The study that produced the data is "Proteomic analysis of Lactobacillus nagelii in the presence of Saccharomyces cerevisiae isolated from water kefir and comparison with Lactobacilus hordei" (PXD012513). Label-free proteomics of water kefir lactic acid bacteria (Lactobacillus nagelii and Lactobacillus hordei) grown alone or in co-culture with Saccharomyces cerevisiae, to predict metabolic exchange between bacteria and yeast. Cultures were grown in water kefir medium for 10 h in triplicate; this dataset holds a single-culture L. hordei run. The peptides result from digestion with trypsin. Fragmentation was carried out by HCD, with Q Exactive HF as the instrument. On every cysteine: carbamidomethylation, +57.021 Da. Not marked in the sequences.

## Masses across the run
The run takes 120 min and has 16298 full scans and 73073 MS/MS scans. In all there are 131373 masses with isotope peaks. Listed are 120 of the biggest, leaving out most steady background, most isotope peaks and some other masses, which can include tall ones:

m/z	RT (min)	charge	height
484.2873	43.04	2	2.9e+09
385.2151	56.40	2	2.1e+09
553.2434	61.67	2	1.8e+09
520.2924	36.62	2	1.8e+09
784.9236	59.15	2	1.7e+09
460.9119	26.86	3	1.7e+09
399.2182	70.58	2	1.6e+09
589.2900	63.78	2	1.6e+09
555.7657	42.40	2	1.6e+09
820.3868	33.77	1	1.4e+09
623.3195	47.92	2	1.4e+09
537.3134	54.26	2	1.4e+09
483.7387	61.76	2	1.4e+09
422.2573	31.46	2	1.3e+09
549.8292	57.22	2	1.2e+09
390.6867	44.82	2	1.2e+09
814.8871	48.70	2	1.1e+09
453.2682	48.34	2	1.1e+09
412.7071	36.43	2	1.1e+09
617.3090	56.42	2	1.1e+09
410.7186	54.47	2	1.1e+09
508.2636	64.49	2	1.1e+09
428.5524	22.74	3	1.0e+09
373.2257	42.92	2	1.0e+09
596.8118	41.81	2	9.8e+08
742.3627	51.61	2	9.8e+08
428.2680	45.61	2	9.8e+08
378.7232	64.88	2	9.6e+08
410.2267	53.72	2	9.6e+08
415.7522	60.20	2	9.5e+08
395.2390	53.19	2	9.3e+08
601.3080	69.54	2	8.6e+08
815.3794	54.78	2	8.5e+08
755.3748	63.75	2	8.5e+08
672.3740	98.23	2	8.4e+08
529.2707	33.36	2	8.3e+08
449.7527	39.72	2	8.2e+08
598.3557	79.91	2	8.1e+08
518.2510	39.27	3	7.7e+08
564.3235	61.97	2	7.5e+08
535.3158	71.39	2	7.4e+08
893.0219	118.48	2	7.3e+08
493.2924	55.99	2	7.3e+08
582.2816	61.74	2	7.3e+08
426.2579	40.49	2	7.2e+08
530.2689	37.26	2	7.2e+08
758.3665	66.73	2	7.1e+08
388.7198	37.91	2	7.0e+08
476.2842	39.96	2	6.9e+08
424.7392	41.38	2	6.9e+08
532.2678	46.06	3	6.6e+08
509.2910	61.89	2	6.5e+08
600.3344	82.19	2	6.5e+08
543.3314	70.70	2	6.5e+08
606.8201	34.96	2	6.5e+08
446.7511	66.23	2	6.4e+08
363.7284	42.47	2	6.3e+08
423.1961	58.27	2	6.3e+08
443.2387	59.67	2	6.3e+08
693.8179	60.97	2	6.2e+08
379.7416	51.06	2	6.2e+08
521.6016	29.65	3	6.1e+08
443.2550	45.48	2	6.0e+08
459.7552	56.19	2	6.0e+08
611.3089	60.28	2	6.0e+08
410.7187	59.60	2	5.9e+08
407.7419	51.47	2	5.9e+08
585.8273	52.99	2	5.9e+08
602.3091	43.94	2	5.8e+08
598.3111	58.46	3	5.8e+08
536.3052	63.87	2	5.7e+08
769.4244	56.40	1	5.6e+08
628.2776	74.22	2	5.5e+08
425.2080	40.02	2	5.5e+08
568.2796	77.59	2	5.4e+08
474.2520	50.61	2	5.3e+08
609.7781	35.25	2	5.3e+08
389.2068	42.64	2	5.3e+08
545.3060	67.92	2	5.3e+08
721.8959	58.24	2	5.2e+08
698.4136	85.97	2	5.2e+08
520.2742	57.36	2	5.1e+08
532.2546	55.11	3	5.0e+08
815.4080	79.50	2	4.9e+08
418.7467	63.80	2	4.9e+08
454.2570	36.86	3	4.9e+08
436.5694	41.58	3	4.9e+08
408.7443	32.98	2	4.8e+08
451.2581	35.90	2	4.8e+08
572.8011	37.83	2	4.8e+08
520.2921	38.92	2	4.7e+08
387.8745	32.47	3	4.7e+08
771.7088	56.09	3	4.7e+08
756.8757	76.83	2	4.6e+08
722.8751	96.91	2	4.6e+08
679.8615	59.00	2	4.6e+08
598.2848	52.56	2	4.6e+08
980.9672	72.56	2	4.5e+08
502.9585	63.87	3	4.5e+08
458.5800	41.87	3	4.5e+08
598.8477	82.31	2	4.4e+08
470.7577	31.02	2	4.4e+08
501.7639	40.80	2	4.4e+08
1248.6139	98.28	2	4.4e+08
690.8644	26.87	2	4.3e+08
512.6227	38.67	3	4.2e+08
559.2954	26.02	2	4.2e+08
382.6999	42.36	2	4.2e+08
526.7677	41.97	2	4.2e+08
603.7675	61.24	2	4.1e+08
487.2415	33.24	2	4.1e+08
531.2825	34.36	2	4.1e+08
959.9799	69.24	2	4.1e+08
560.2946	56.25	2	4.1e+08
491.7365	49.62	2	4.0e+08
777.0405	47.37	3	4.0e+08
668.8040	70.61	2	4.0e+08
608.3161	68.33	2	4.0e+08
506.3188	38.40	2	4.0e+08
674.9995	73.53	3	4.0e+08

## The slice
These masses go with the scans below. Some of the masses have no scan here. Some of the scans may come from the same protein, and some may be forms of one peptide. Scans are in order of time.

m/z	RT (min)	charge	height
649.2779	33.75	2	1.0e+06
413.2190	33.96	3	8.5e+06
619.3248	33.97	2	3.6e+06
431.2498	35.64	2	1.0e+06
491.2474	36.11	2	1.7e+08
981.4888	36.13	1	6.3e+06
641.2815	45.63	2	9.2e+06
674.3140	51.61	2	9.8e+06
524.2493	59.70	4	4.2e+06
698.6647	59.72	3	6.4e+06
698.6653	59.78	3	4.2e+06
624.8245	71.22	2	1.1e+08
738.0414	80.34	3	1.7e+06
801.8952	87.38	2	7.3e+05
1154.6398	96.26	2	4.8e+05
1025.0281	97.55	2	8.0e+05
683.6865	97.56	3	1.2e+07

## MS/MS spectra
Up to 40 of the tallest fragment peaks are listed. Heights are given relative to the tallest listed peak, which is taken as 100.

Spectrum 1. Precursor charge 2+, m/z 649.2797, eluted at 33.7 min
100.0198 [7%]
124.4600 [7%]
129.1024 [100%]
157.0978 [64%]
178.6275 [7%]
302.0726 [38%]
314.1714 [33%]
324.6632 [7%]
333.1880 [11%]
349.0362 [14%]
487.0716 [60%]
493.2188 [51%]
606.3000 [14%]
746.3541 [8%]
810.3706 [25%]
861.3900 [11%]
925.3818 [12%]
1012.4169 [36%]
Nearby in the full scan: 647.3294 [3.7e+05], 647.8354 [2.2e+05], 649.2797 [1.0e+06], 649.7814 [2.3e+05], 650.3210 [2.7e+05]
Fragment matches: a2 = 129.1024; b2 = 157.0978; y4 = 493.2188; y9 = 1012.4169; y7 = 810.3706; y5 = 606.3000; y8 = 925.3818; y8-CH4SO = 861.3900; y3 = 333.1880
Candidate sequences:
* GVESDGM[+15.9949]ICSAR, probability 0.99
From: tRNA-binding protein (BSQ49_07950, A0A3S6QQ02, Liquorilactobacillus hordei)

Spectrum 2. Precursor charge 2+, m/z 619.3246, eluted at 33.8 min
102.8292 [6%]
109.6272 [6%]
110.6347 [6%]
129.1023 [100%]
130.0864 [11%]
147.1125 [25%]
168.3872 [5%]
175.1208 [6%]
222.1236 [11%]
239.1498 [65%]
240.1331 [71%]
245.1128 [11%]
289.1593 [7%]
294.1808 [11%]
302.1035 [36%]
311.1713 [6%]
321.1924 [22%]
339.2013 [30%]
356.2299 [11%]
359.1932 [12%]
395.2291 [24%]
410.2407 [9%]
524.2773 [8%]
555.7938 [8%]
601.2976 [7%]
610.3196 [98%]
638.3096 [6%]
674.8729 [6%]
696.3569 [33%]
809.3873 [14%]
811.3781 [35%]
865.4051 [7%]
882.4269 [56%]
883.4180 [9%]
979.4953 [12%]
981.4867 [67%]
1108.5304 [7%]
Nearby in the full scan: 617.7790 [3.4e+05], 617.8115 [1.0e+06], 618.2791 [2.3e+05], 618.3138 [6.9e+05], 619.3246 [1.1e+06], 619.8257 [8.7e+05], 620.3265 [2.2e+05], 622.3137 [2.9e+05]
Fragment matches: y1-H2O = 129.1023; parent-H2O^2 = 610.3196; b2-NH3 = 240.1331; y9 = 981.4867; b2-H2O = 239.1498; y8 = 882.4269; y7 = 811.3781; y6 = 696.3569; b3-NH3 = 339.2013; y1 = 147.1125; y3 = 395.2291; y1-NH3 = 130.0864; b3 = 356.2299; y2 = 294.1808; b4-NH3 = 410.2407; y4 = 524.2773; y8-NH3 = 865.4051
Candidate sequences:
* QKVADTAETFK, probability 0.99
From: YtxH domain-containing protein (BSQ49_08330, A0A3S6QQA0, Liquorilactobacillus hordei)

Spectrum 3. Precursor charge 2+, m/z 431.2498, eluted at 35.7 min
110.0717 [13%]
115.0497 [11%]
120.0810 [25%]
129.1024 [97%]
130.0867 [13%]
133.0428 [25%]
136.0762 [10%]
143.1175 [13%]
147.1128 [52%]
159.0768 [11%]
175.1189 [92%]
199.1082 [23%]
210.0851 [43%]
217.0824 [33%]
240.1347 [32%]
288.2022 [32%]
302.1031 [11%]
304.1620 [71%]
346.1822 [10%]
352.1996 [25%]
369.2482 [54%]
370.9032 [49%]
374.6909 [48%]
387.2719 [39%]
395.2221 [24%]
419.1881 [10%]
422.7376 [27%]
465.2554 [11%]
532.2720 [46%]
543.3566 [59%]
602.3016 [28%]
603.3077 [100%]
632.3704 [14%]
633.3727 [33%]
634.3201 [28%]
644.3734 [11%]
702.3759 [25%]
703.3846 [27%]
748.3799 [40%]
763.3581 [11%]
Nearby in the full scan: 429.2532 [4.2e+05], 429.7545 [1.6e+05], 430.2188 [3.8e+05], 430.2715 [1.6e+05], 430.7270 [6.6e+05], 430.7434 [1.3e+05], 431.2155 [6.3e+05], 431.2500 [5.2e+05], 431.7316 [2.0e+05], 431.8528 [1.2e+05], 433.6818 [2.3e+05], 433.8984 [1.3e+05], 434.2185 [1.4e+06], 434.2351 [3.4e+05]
Fragment matches: -
Candidate sequences: unidentified

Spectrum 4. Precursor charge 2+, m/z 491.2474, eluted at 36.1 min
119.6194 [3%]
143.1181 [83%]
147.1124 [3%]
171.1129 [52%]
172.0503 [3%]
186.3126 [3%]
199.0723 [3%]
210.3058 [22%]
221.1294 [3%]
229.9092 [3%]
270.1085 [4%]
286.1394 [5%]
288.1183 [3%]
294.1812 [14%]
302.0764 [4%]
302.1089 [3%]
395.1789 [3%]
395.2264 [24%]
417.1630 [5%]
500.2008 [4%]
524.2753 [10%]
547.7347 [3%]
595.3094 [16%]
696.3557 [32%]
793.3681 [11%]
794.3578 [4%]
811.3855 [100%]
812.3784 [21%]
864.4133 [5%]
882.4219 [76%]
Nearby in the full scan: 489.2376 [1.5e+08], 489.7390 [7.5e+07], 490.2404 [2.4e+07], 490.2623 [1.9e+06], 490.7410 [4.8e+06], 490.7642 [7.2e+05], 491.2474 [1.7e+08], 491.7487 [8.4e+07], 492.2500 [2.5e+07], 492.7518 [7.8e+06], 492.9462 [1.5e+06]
Compared with scan 2, the neutral mass is about 256.15 Da lighter. The peaks in common include that scan's y1, y2, y3, y4, y6, y7 and y8.
Fragment matches: y7 = 811.3855; a2 = 143.1181; y8 = 882.4219; b2 = 171.1129; y6 = 696.3557; y3 = 395.2264; y5 = 595.3094; y2 = 294.1812; y7-H2O = 793.3681; y4 = 524.2753; b3 = 286.1394; internal DTAE = 417.1630; y8-H2O = 864.4133; internal ADT-H2O = 270.1085; y7-NH3 = 794.3578; internal ADT = 288.1183; y1 = 147.1124
Candidate sequences:
* VADTAETFK, probability 0.99
From: YtxH domain-containing protein (BSQ49_08330, A0A3S6QQA0, Liquorilactobacillus hordei)

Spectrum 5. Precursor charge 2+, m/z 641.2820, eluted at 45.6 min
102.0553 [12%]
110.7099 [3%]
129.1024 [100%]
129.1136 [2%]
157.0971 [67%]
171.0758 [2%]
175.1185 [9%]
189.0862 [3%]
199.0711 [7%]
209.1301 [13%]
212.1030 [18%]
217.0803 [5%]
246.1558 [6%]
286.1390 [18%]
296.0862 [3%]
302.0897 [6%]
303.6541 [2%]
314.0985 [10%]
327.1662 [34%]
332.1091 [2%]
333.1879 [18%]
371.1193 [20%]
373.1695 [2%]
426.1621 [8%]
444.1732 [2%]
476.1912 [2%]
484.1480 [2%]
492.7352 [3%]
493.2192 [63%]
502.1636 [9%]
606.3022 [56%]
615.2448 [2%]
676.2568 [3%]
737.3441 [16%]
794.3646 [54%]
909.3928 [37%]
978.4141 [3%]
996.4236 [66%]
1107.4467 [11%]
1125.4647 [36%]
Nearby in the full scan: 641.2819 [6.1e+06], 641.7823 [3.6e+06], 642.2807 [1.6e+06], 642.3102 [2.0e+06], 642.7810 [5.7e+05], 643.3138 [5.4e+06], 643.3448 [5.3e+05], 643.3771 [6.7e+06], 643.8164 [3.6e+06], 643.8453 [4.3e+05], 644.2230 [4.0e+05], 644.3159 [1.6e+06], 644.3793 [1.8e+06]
Compared with scan 1, the neutral mass is about 16.00 Da lighter. Recurring here: that scan's b2, y3, y4 and y5. Moved by the same mass: scan 1's y7 to 794.3646, y8 to 909.3928, y9 to 996.4236.
Fragment matches: a2 = 129.1024; b2 = 157.0971; y9 = 996.4236; y4 = 493.2192; y5 = 606.3022; y7 = 794.3646; y8 = 909.3928; y10 = 1125.4647; y3 = 333.1879; b3 = 286.1390; y6 = 737.3441; E immonium = 102.0553; b11 = 1107.4467; internal ESD-H2O = 314.0985; y1 = 175.1185; internal ES-H2O = 199.0711; y2 = 246.1558; internal ES = 217.0803; y9-H2O = 978.4141; internal ES-CO = 189.0862; b7 = 676.2568; R immonium = 129.1136; y4-NH3 = 476.1912; internal ESD = 332.1091; b4 = 373.1695
Candidate sequences:
* GVESDGMICSAR, probability 0.99
From: tRNA-binding protein (BSQ49_07950, A0A3S6QQ02, Liquorilactobacillus hordei)

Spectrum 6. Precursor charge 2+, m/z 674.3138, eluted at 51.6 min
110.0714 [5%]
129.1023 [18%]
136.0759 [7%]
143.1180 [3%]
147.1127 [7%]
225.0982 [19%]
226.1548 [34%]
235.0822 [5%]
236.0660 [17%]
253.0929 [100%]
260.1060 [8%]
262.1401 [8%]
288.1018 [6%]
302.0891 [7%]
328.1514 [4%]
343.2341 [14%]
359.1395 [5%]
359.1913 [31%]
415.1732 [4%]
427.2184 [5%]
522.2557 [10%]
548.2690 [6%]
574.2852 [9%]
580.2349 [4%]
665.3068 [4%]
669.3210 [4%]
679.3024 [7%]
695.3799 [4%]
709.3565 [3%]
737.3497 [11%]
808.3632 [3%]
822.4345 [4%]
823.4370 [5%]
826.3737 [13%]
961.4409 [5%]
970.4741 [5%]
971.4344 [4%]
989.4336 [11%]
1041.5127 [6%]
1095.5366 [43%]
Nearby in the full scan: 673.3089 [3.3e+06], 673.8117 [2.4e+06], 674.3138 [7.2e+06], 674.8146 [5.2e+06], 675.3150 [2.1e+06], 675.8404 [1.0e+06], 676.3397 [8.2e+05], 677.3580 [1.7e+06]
Fragment matches: b2 = 253.0929; y9 = 1095.5366; internal PK = 226.1548; y3 = 359.1913; a2 = 225.0982; b7 = 826.3737; b8 = 989.4336; internal PTEVFY = 737.3497; y4 = 522.2557; internal PTEVF = 574.2852; y2 = 262.1401; Y immonium = 136.0759; b6 = 679.3024; y9^2 = 548.2690; internal PTEV = 427.2184; H immonium = 110.0714; b2-H2O = 235.0822; a8 = 961.4409; b5 = 580.2349; parent-H2O^2 = 665.3068; y5 = 669.3210; b8-H2O = 971.4344; internal PTE = 328.1514; b7-H2O = 808.3632
Candidate sequences:
* DHPTEVFYPKD, probability 0.99
From: YtxH domain-containing protein (BSQ49_08330, A0A3S6QQA0, Liquorilactobacillus hordei)

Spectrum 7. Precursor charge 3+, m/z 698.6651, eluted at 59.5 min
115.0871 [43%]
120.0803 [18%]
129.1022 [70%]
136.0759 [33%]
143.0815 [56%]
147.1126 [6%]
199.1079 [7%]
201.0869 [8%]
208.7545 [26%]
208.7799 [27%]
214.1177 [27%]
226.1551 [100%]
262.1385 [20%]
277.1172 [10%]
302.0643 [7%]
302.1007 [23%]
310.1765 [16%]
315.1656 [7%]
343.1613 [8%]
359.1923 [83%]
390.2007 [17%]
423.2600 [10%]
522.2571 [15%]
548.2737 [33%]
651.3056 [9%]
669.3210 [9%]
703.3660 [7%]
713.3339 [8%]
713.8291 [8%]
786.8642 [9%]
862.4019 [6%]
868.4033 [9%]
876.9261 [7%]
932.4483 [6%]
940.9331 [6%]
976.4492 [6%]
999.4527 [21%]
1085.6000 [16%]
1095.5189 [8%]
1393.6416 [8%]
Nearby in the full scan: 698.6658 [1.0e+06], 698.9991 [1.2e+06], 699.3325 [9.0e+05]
Relative to scan 6, this peptide measures about 746.36 Da heavier. The peaks in common include that scan's y2, y3, y4, y5, y9 and y9^2. Moved by the same mass: scan 6's b2 to 999.4527 (b9 here).
Fragment matches: internal PK = 226.1551; y3 = 359.1923; b2 = 143.0815; a2 = 115.0871; y9^2 = 548.2737; Y immonium = 136.0759; b3 = 214.1177; b9 = 999.4527; y2 = 262.1385; F immonium = 120.0803; y4 = 522.2571; internal EF = 277.1172; b15^2 = 868.4033; y5-H2O = 651.3056; y5 = 669.3210; b14^2 = 786.8642; y9 = 1095.5189; internal AE = 201.0869; b13^2 13C = 713.8291; b4 = 343.1613; b13^2 = 713.3339; a4 = 315.1656; internal PT = 199.1079; y15^2 = 940.9331; b8 = 862.4019; y16^2 = 976.4492
Candidate sequences:
* AAAEFEKDHPTEVFYPKD, probability 0.99
From: YtxH domain-containing protein (BSQ49_08330, A0A3S6QQA0, Liquorilactobacillus hordei)

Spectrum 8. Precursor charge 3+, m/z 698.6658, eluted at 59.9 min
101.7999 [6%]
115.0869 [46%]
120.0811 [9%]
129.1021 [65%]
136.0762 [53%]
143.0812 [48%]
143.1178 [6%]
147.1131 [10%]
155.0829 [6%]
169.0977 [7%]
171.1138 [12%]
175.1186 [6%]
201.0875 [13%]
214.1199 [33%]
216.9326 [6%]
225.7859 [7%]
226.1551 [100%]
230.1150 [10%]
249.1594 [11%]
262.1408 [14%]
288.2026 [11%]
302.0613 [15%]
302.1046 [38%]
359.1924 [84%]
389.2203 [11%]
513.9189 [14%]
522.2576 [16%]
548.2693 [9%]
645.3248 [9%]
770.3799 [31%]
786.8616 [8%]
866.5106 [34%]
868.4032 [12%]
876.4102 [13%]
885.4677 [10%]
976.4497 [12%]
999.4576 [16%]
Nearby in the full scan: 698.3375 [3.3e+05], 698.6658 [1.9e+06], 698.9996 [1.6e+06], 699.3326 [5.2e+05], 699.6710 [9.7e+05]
Same precursor as scan 7 and at about the same time. Recurring here: scan 7's b9, b14^2, b15^2, y2, y3, y4, y9^2 and y16^2.
Fragment matches: internal PK = 226.1551; y3 = 359.1924; Y immonium = 136.0762; b2 = 143.0812; a2 = 115.0869; b3 = 214.1199; y4 = 522.2576; b9 = 999.4576; y2 = 262.1408; y14^2 = 876.4102; internal AE = 201.0875; y16^2 = 976.4497; b15^2 = 868.4032; internal YPK = 389.2203; F immonium = 120.0811; y9^2 = 548.2693; b14^2 = 786.8616
Candidate sequences:
* AAAEFEKDHPTEVFYPKD, probability 0.90
From: YtxH domain-containing protein (BSQ49_08330, A0A3S6QQA0, Liquorilactobacillus hordei)

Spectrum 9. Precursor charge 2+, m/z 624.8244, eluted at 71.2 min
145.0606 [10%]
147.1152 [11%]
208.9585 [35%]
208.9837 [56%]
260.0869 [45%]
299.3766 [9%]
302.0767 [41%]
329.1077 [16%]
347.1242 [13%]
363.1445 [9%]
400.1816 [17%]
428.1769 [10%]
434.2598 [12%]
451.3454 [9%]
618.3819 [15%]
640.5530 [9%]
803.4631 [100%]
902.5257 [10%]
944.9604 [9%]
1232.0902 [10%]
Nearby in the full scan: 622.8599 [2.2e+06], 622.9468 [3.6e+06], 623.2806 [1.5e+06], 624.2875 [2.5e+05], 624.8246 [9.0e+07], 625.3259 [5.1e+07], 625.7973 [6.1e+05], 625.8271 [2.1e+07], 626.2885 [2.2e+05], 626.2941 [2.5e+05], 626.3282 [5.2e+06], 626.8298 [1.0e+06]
Fragment matches: y8 = 803.4631; b3 = 260.0869; b4-H2O = 329.1077; y6 = 618.3819; b4 = 347.1242; y4 = 434.2598; y1 = 147.1152; b5-H2O = 428.1769; y9 = 902.5257; b2 = 145.0606
Candidate sequences:
* SGDSVGQALSSLK, probability 0.99
From: YtxH domain-containing protein (BSQ49_08330, A0A3S6QQA0, Liquorilactobacillus hordei)

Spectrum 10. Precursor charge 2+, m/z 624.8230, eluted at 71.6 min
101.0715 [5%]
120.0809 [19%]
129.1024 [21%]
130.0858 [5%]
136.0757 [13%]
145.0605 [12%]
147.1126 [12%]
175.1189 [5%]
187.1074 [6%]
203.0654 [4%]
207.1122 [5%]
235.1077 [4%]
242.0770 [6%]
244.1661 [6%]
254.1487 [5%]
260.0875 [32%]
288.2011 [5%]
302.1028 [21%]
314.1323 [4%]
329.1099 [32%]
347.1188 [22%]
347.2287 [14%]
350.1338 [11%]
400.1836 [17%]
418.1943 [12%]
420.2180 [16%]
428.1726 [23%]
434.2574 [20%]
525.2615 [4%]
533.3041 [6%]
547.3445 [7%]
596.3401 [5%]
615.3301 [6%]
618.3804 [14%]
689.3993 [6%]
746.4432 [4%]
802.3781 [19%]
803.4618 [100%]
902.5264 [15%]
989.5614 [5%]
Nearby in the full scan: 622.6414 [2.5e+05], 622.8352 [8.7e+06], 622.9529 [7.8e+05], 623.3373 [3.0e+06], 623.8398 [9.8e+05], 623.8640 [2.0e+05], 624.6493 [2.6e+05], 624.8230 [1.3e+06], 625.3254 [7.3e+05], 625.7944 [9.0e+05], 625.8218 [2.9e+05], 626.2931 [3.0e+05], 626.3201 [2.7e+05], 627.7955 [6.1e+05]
Same precursor as scan 9 and at about the same time. The peaks in common include that scan's b2, b3, b4, y1, y4, y6, y8 and y9.
Fragment matches: y8 = 803.4618; b4-H2O = 329.1099; b3 = 260.0875; b5-H2O = 428.1726; b4 = 347.1188; y1-H2O = 129.1024; y4 = 434.2574; y9 = 902.5264; y3 = 347.2287; y6 = 618.3804; b2 = 145.0605; y1 = 147.1126; y5 = 547.3445; b3-H2O = 242.0770; internal SV = 187.1074; y10 = 989.5614; Q immonium = 101.0715; y1-NH3 = 130.0858; internal DS = 203.0654; y7 = 746.4432
Candidate sequences:
* SGDSVGQALSSLK, probability 0.99
From: YtxH domain-containing protein (BSQ49_08330, A0A3S6QQA0, Liquorilactobacillus hordei)

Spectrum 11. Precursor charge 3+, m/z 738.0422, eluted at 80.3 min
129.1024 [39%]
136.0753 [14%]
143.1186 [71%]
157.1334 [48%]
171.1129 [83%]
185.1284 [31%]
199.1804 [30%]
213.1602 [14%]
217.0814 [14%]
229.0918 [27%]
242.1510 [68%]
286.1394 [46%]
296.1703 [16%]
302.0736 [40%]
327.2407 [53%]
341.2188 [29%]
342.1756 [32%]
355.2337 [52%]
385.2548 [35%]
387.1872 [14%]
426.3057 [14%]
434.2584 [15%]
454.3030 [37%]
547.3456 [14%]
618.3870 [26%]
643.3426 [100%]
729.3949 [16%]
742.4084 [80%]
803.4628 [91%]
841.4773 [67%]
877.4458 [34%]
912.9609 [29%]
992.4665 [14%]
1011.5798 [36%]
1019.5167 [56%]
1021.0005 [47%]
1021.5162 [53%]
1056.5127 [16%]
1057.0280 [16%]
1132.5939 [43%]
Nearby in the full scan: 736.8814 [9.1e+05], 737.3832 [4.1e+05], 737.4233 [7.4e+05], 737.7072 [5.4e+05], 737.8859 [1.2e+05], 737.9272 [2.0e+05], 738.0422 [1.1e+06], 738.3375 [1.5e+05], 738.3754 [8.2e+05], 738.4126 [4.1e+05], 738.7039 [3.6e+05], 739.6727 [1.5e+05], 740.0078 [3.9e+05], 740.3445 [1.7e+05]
Fragment matches: y8 = 803.4628; b2 = 171.1129; a2 = 143.1186; y20^2 = 1021.0005; b3 = 286.1394; y1-H2O = 129.1024; y17^2 = 877.4458; y18^2 = 912.9609; y6 = 618.3870; y21^2 = 1056.5127; y4 = 434.2584; y5 = 547.3456; b4 = 387.1872
Candidate sequences:
* VADTAETFKSGDSVGQALSSLK with an M+1 precursor, probability 0.90
From: YtxH domain-containing protein (BSQ49_08330, A0A3S6QQA0, Liquorilactobacillus hordei)

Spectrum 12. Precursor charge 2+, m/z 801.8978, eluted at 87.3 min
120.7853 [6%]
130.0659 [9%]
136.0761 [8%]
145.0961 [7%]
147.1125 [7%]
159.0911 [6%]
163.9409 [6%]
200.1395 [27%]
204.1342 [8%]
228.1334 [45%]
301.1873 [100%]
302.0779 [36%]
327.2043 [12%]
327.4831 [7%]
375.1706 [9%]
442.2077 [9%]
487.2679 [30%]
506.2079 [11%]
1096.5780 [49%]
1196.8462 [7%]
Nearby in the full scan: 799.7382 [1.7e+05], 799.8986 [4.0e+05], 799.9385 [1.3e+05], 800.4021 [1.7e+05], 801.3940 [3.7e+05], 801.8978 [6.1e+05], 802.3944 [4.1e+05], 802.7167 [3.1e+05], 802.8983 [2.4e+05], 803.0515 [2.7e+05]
Fragment matches: y3 = 301.1873; y10 = 1096.5780; b3 = 228.1334; y4 = 487.2679; a3 = 200.1395; b5 = 506.2079; b4 = 375.1706; y2 = 204.1342; y1 = 147.1125; W immonium = 159.0911
Candidate sequences:
* VGAM[+15.9949]MPNGEVIWPGK with an M+1 precursor, probability 0.70
* VGAMM[+15.9949]PNGEVIWPGK with an M+1 precursor, probability 0.25
Too few site-determining ions to place the modification firmly.
From: tRNA-binding protein (BSQ49_07950, A0A3S6QQ02, Liquorilactobacillus hordei)

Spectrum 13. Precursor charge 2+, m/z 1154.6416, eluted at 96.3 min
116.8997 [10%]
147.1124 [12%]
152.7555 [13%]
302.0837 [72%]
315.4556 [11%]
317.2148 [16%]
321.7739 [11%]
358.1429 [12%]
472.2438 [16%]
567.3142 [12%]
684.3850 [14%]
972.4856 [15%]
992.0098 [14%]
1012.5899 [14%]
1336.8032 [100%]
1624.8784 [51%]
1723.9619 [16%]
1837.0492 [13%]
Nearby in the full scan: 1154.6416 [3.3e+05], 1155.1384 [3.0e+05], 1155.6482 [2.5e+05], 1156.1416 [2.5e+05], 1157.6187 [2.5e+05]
Fragment matches: y13 = 1336.8032; y16 = 1624.8784; y3 = 317.2148; y17 = 1723.9619; b4 = 472.2438; b9 = 972.4856; b6 = 684.3850; y18 = 1837.0492; y1 = 147.1124; b5-H2O = 567.3142
Candidate sequences:
* ETLQIVCGAPNIAQGQLVVVAK, probability 0.90
From: tRNA-binding protein (BSQ49_07950, A0A3S6QQ02, Liquorilactobacillus hordei)

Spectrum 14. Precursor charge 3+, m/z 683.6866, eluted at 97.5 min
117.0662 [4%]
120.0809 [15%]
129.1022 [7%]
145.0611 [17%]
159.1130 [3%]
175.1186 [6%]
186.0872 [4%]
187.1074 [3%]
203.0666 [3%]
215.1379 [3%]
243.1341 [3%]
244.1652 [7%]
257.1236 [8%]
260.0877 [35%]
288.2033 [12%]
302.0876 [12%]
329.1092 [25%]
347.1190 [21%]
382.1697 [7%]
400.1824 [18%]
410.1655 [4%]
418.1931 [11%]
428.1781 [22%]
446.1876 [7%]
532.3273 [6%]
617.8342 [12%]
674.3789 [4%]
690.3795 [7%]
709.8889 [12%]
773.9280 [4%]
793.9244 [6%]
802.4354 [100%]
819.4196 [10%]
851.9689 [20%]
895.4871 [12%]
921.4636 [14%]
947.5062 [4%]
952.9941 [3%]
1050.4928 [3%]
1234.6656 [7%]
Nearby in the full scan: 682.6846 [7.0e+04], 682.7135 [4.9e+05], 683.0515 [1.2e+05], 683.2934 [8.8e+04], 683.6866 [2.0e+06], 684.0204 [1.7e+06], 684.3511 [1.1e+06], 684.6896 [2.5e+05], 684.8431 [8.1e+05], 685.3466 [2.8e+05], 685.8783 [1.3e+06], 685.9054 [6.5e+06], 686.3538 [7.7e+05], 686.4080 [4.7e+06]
Compared with scan 9, the neutral mass is about 800.40 Da heavier. Shared peaks include that scan's b2, b3 and b4. Moved by the same mass: that scan's y1 to 947.5062 (y8 here), y4 to 1234.6656 (y11 here).
Fragment matches: y15^2 = 802.4354; b3 = 260.0877; b4-H2O = 329.1092; b5-H2O = 428.1781; b4 = 347.1190; y16^2 = 851.9689; b2 = 145.0611; y17^2 = 895.4871; y2 = 288.2033; y13^2 = 709.8889; y11^2 = 617.8342; a5 = 418.1931; y7 = 819.4196; internal GQA = 257.1236; b5 = 446.1876; y6 = 690.3795; y11 = 1234.6656; y15-NH3^2 = 793.9244; y1 = 175.1186; y14^2 = 773.9280; y8 = 947.5062; y12^2 = 674.3789; a2 = 117.0662; internal GQ = 186.0872; internal SV = 187.1074; y18^2 = 952.9941; internal DS = 203.0666; internal SV-CO = 159.1130; internal EL = 243.1341; internal EL-CO = 215.1379
Candidate sequences:
* SGDSVGQALSSLKEATTELR, probability 0.99
From: YtxH domain-containing protein (BSQ49_08330, A0A3S6QQA0, Liquorilactobacillus hordei)

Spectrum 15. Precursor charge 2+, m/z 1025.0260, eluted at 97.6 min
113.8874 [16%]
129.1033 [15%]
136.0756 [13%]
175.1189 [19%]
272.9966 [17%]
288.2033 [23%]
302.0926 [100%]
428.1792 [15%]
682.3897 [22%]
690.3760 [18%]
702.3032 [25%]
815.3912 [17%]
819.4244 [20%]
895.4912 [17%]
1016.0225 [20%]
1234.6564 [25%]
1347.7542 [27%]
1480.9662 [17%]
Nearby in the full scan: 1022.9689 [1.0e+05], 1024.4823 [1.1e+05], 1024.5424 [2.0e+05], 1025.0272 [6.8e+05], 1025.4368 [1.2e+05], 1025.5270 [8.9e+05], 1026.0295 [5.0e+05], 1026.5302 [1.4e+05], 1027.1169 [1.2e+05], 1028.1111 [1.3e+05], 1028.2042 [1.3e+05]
The same neutral mass as scan 14, in a different charge state and at about the same time. The peaks in common include that scan's y1, y2, y6, y7, y11 and y17^2.
Fragment matches: y12 = 1347.7542; b8 = 702.3032; y11 = 1234.6564; y2 = 288.2033; parent-H2O^2 = 1016.0225; y7 = 819.4244; y1 = 175.1189; y6 = 690.3760; b9 = 815.3912; y17^2 = 895.4912; b5-H2O = 428.1792
Candidate sequences:
* SGDSVGQALSSLKEATTELR, probability 0.90
From: YtxH domain-containing protein (BSQ49_08330, A0A3S6QQA0, Liquorilactobacillus hordei)

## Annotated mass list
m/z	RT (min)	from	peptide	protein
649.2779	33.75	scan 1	GVESDGM[+15.9949]ICSAR	tRNA-binding protein (A0A3S6QQ02)
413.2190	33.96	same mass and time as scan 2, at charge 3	QKVADTAETFK	YtxH domain-containing protein (A0A3S6QQA0)
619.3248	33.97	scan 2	QKVADTAETFK	YtxH domain-containing protein (A0A3S6QQA0)
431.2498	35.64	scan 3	no label	-
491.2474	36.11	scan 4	VADTAETFK	YtxH domain-containing protein (A0A3S6QQA0)
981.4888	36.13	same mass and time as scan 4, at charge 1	VADTAETFK	YtxH domain-containing protein (A0A3S6QQA0)
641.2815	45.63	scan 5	GVESDGMICSAR	tRNA-binding protein (A0A3S6QQ02)
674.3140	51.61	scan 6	DHPTEVFYPKD	YtxH domain-containing protein (A0A3S6QQA0)
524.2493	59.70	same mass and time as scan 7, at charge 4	AAAEFEKDHPTEVFYPKD	YtxH domain-containing protein (A0A3S6QQA0)
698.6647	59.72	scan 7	AAAEFEKDHPTEVFYPKD	YtxH domain-containing protein (A0A3S6QQA0)
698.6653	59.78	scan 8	AAAEFEKDHPTEVFYPKD	YtxH domain-containing protein (A0A3S6QQA0)
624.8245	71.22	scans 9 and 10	SGDSVGQALSSLK	YtxH domain-containing protein (A0A3S6QQA0)
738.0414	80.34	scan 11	VADTAETFKSGDSVGQALSSLK with an M+1 precursor	YtxH domain-containing protein (A0A3S6QQA0)
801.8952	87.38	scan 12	VGAM[+15.9949]MPNGEVIWPGK with an M+1 precursor (site uncertain)	tRNA-binding protein (A0A3S6QQ02)
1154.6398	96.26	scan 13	ETLQIVCGAPNIAQGQLVVVAK	tRNA-binding protein (A0A3S6QQ02)
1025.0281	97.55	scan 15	SGDSVGQALSSLKEATTELR	YtxH domain-containing protein (A0A3S6QQA0)
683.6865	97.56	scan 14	SGDSVGQALSSLKEATTELR	YtxH domain-containing protein (A0A3S6QQA0)

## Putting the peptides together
- Scans 1, 5, 12 and 13: 3 peptides of tRNA-binding protein (BSQ49_07950, A0A3S6QQ02, Liquorilactobacillus hordei). These scans cover residues 123-159 and 162-173 of its 203 residues.
- Scans 2, 4, 6, 7, 8, 9, 10, 11, 14 and 15: 7 peptides of YtxH domain-containing protein (BSQ49_08330, A0A3S6QQA0, Liquorilactobacillus hordei). These scans cover residues 73-103 and 135-152 of its 152 residues.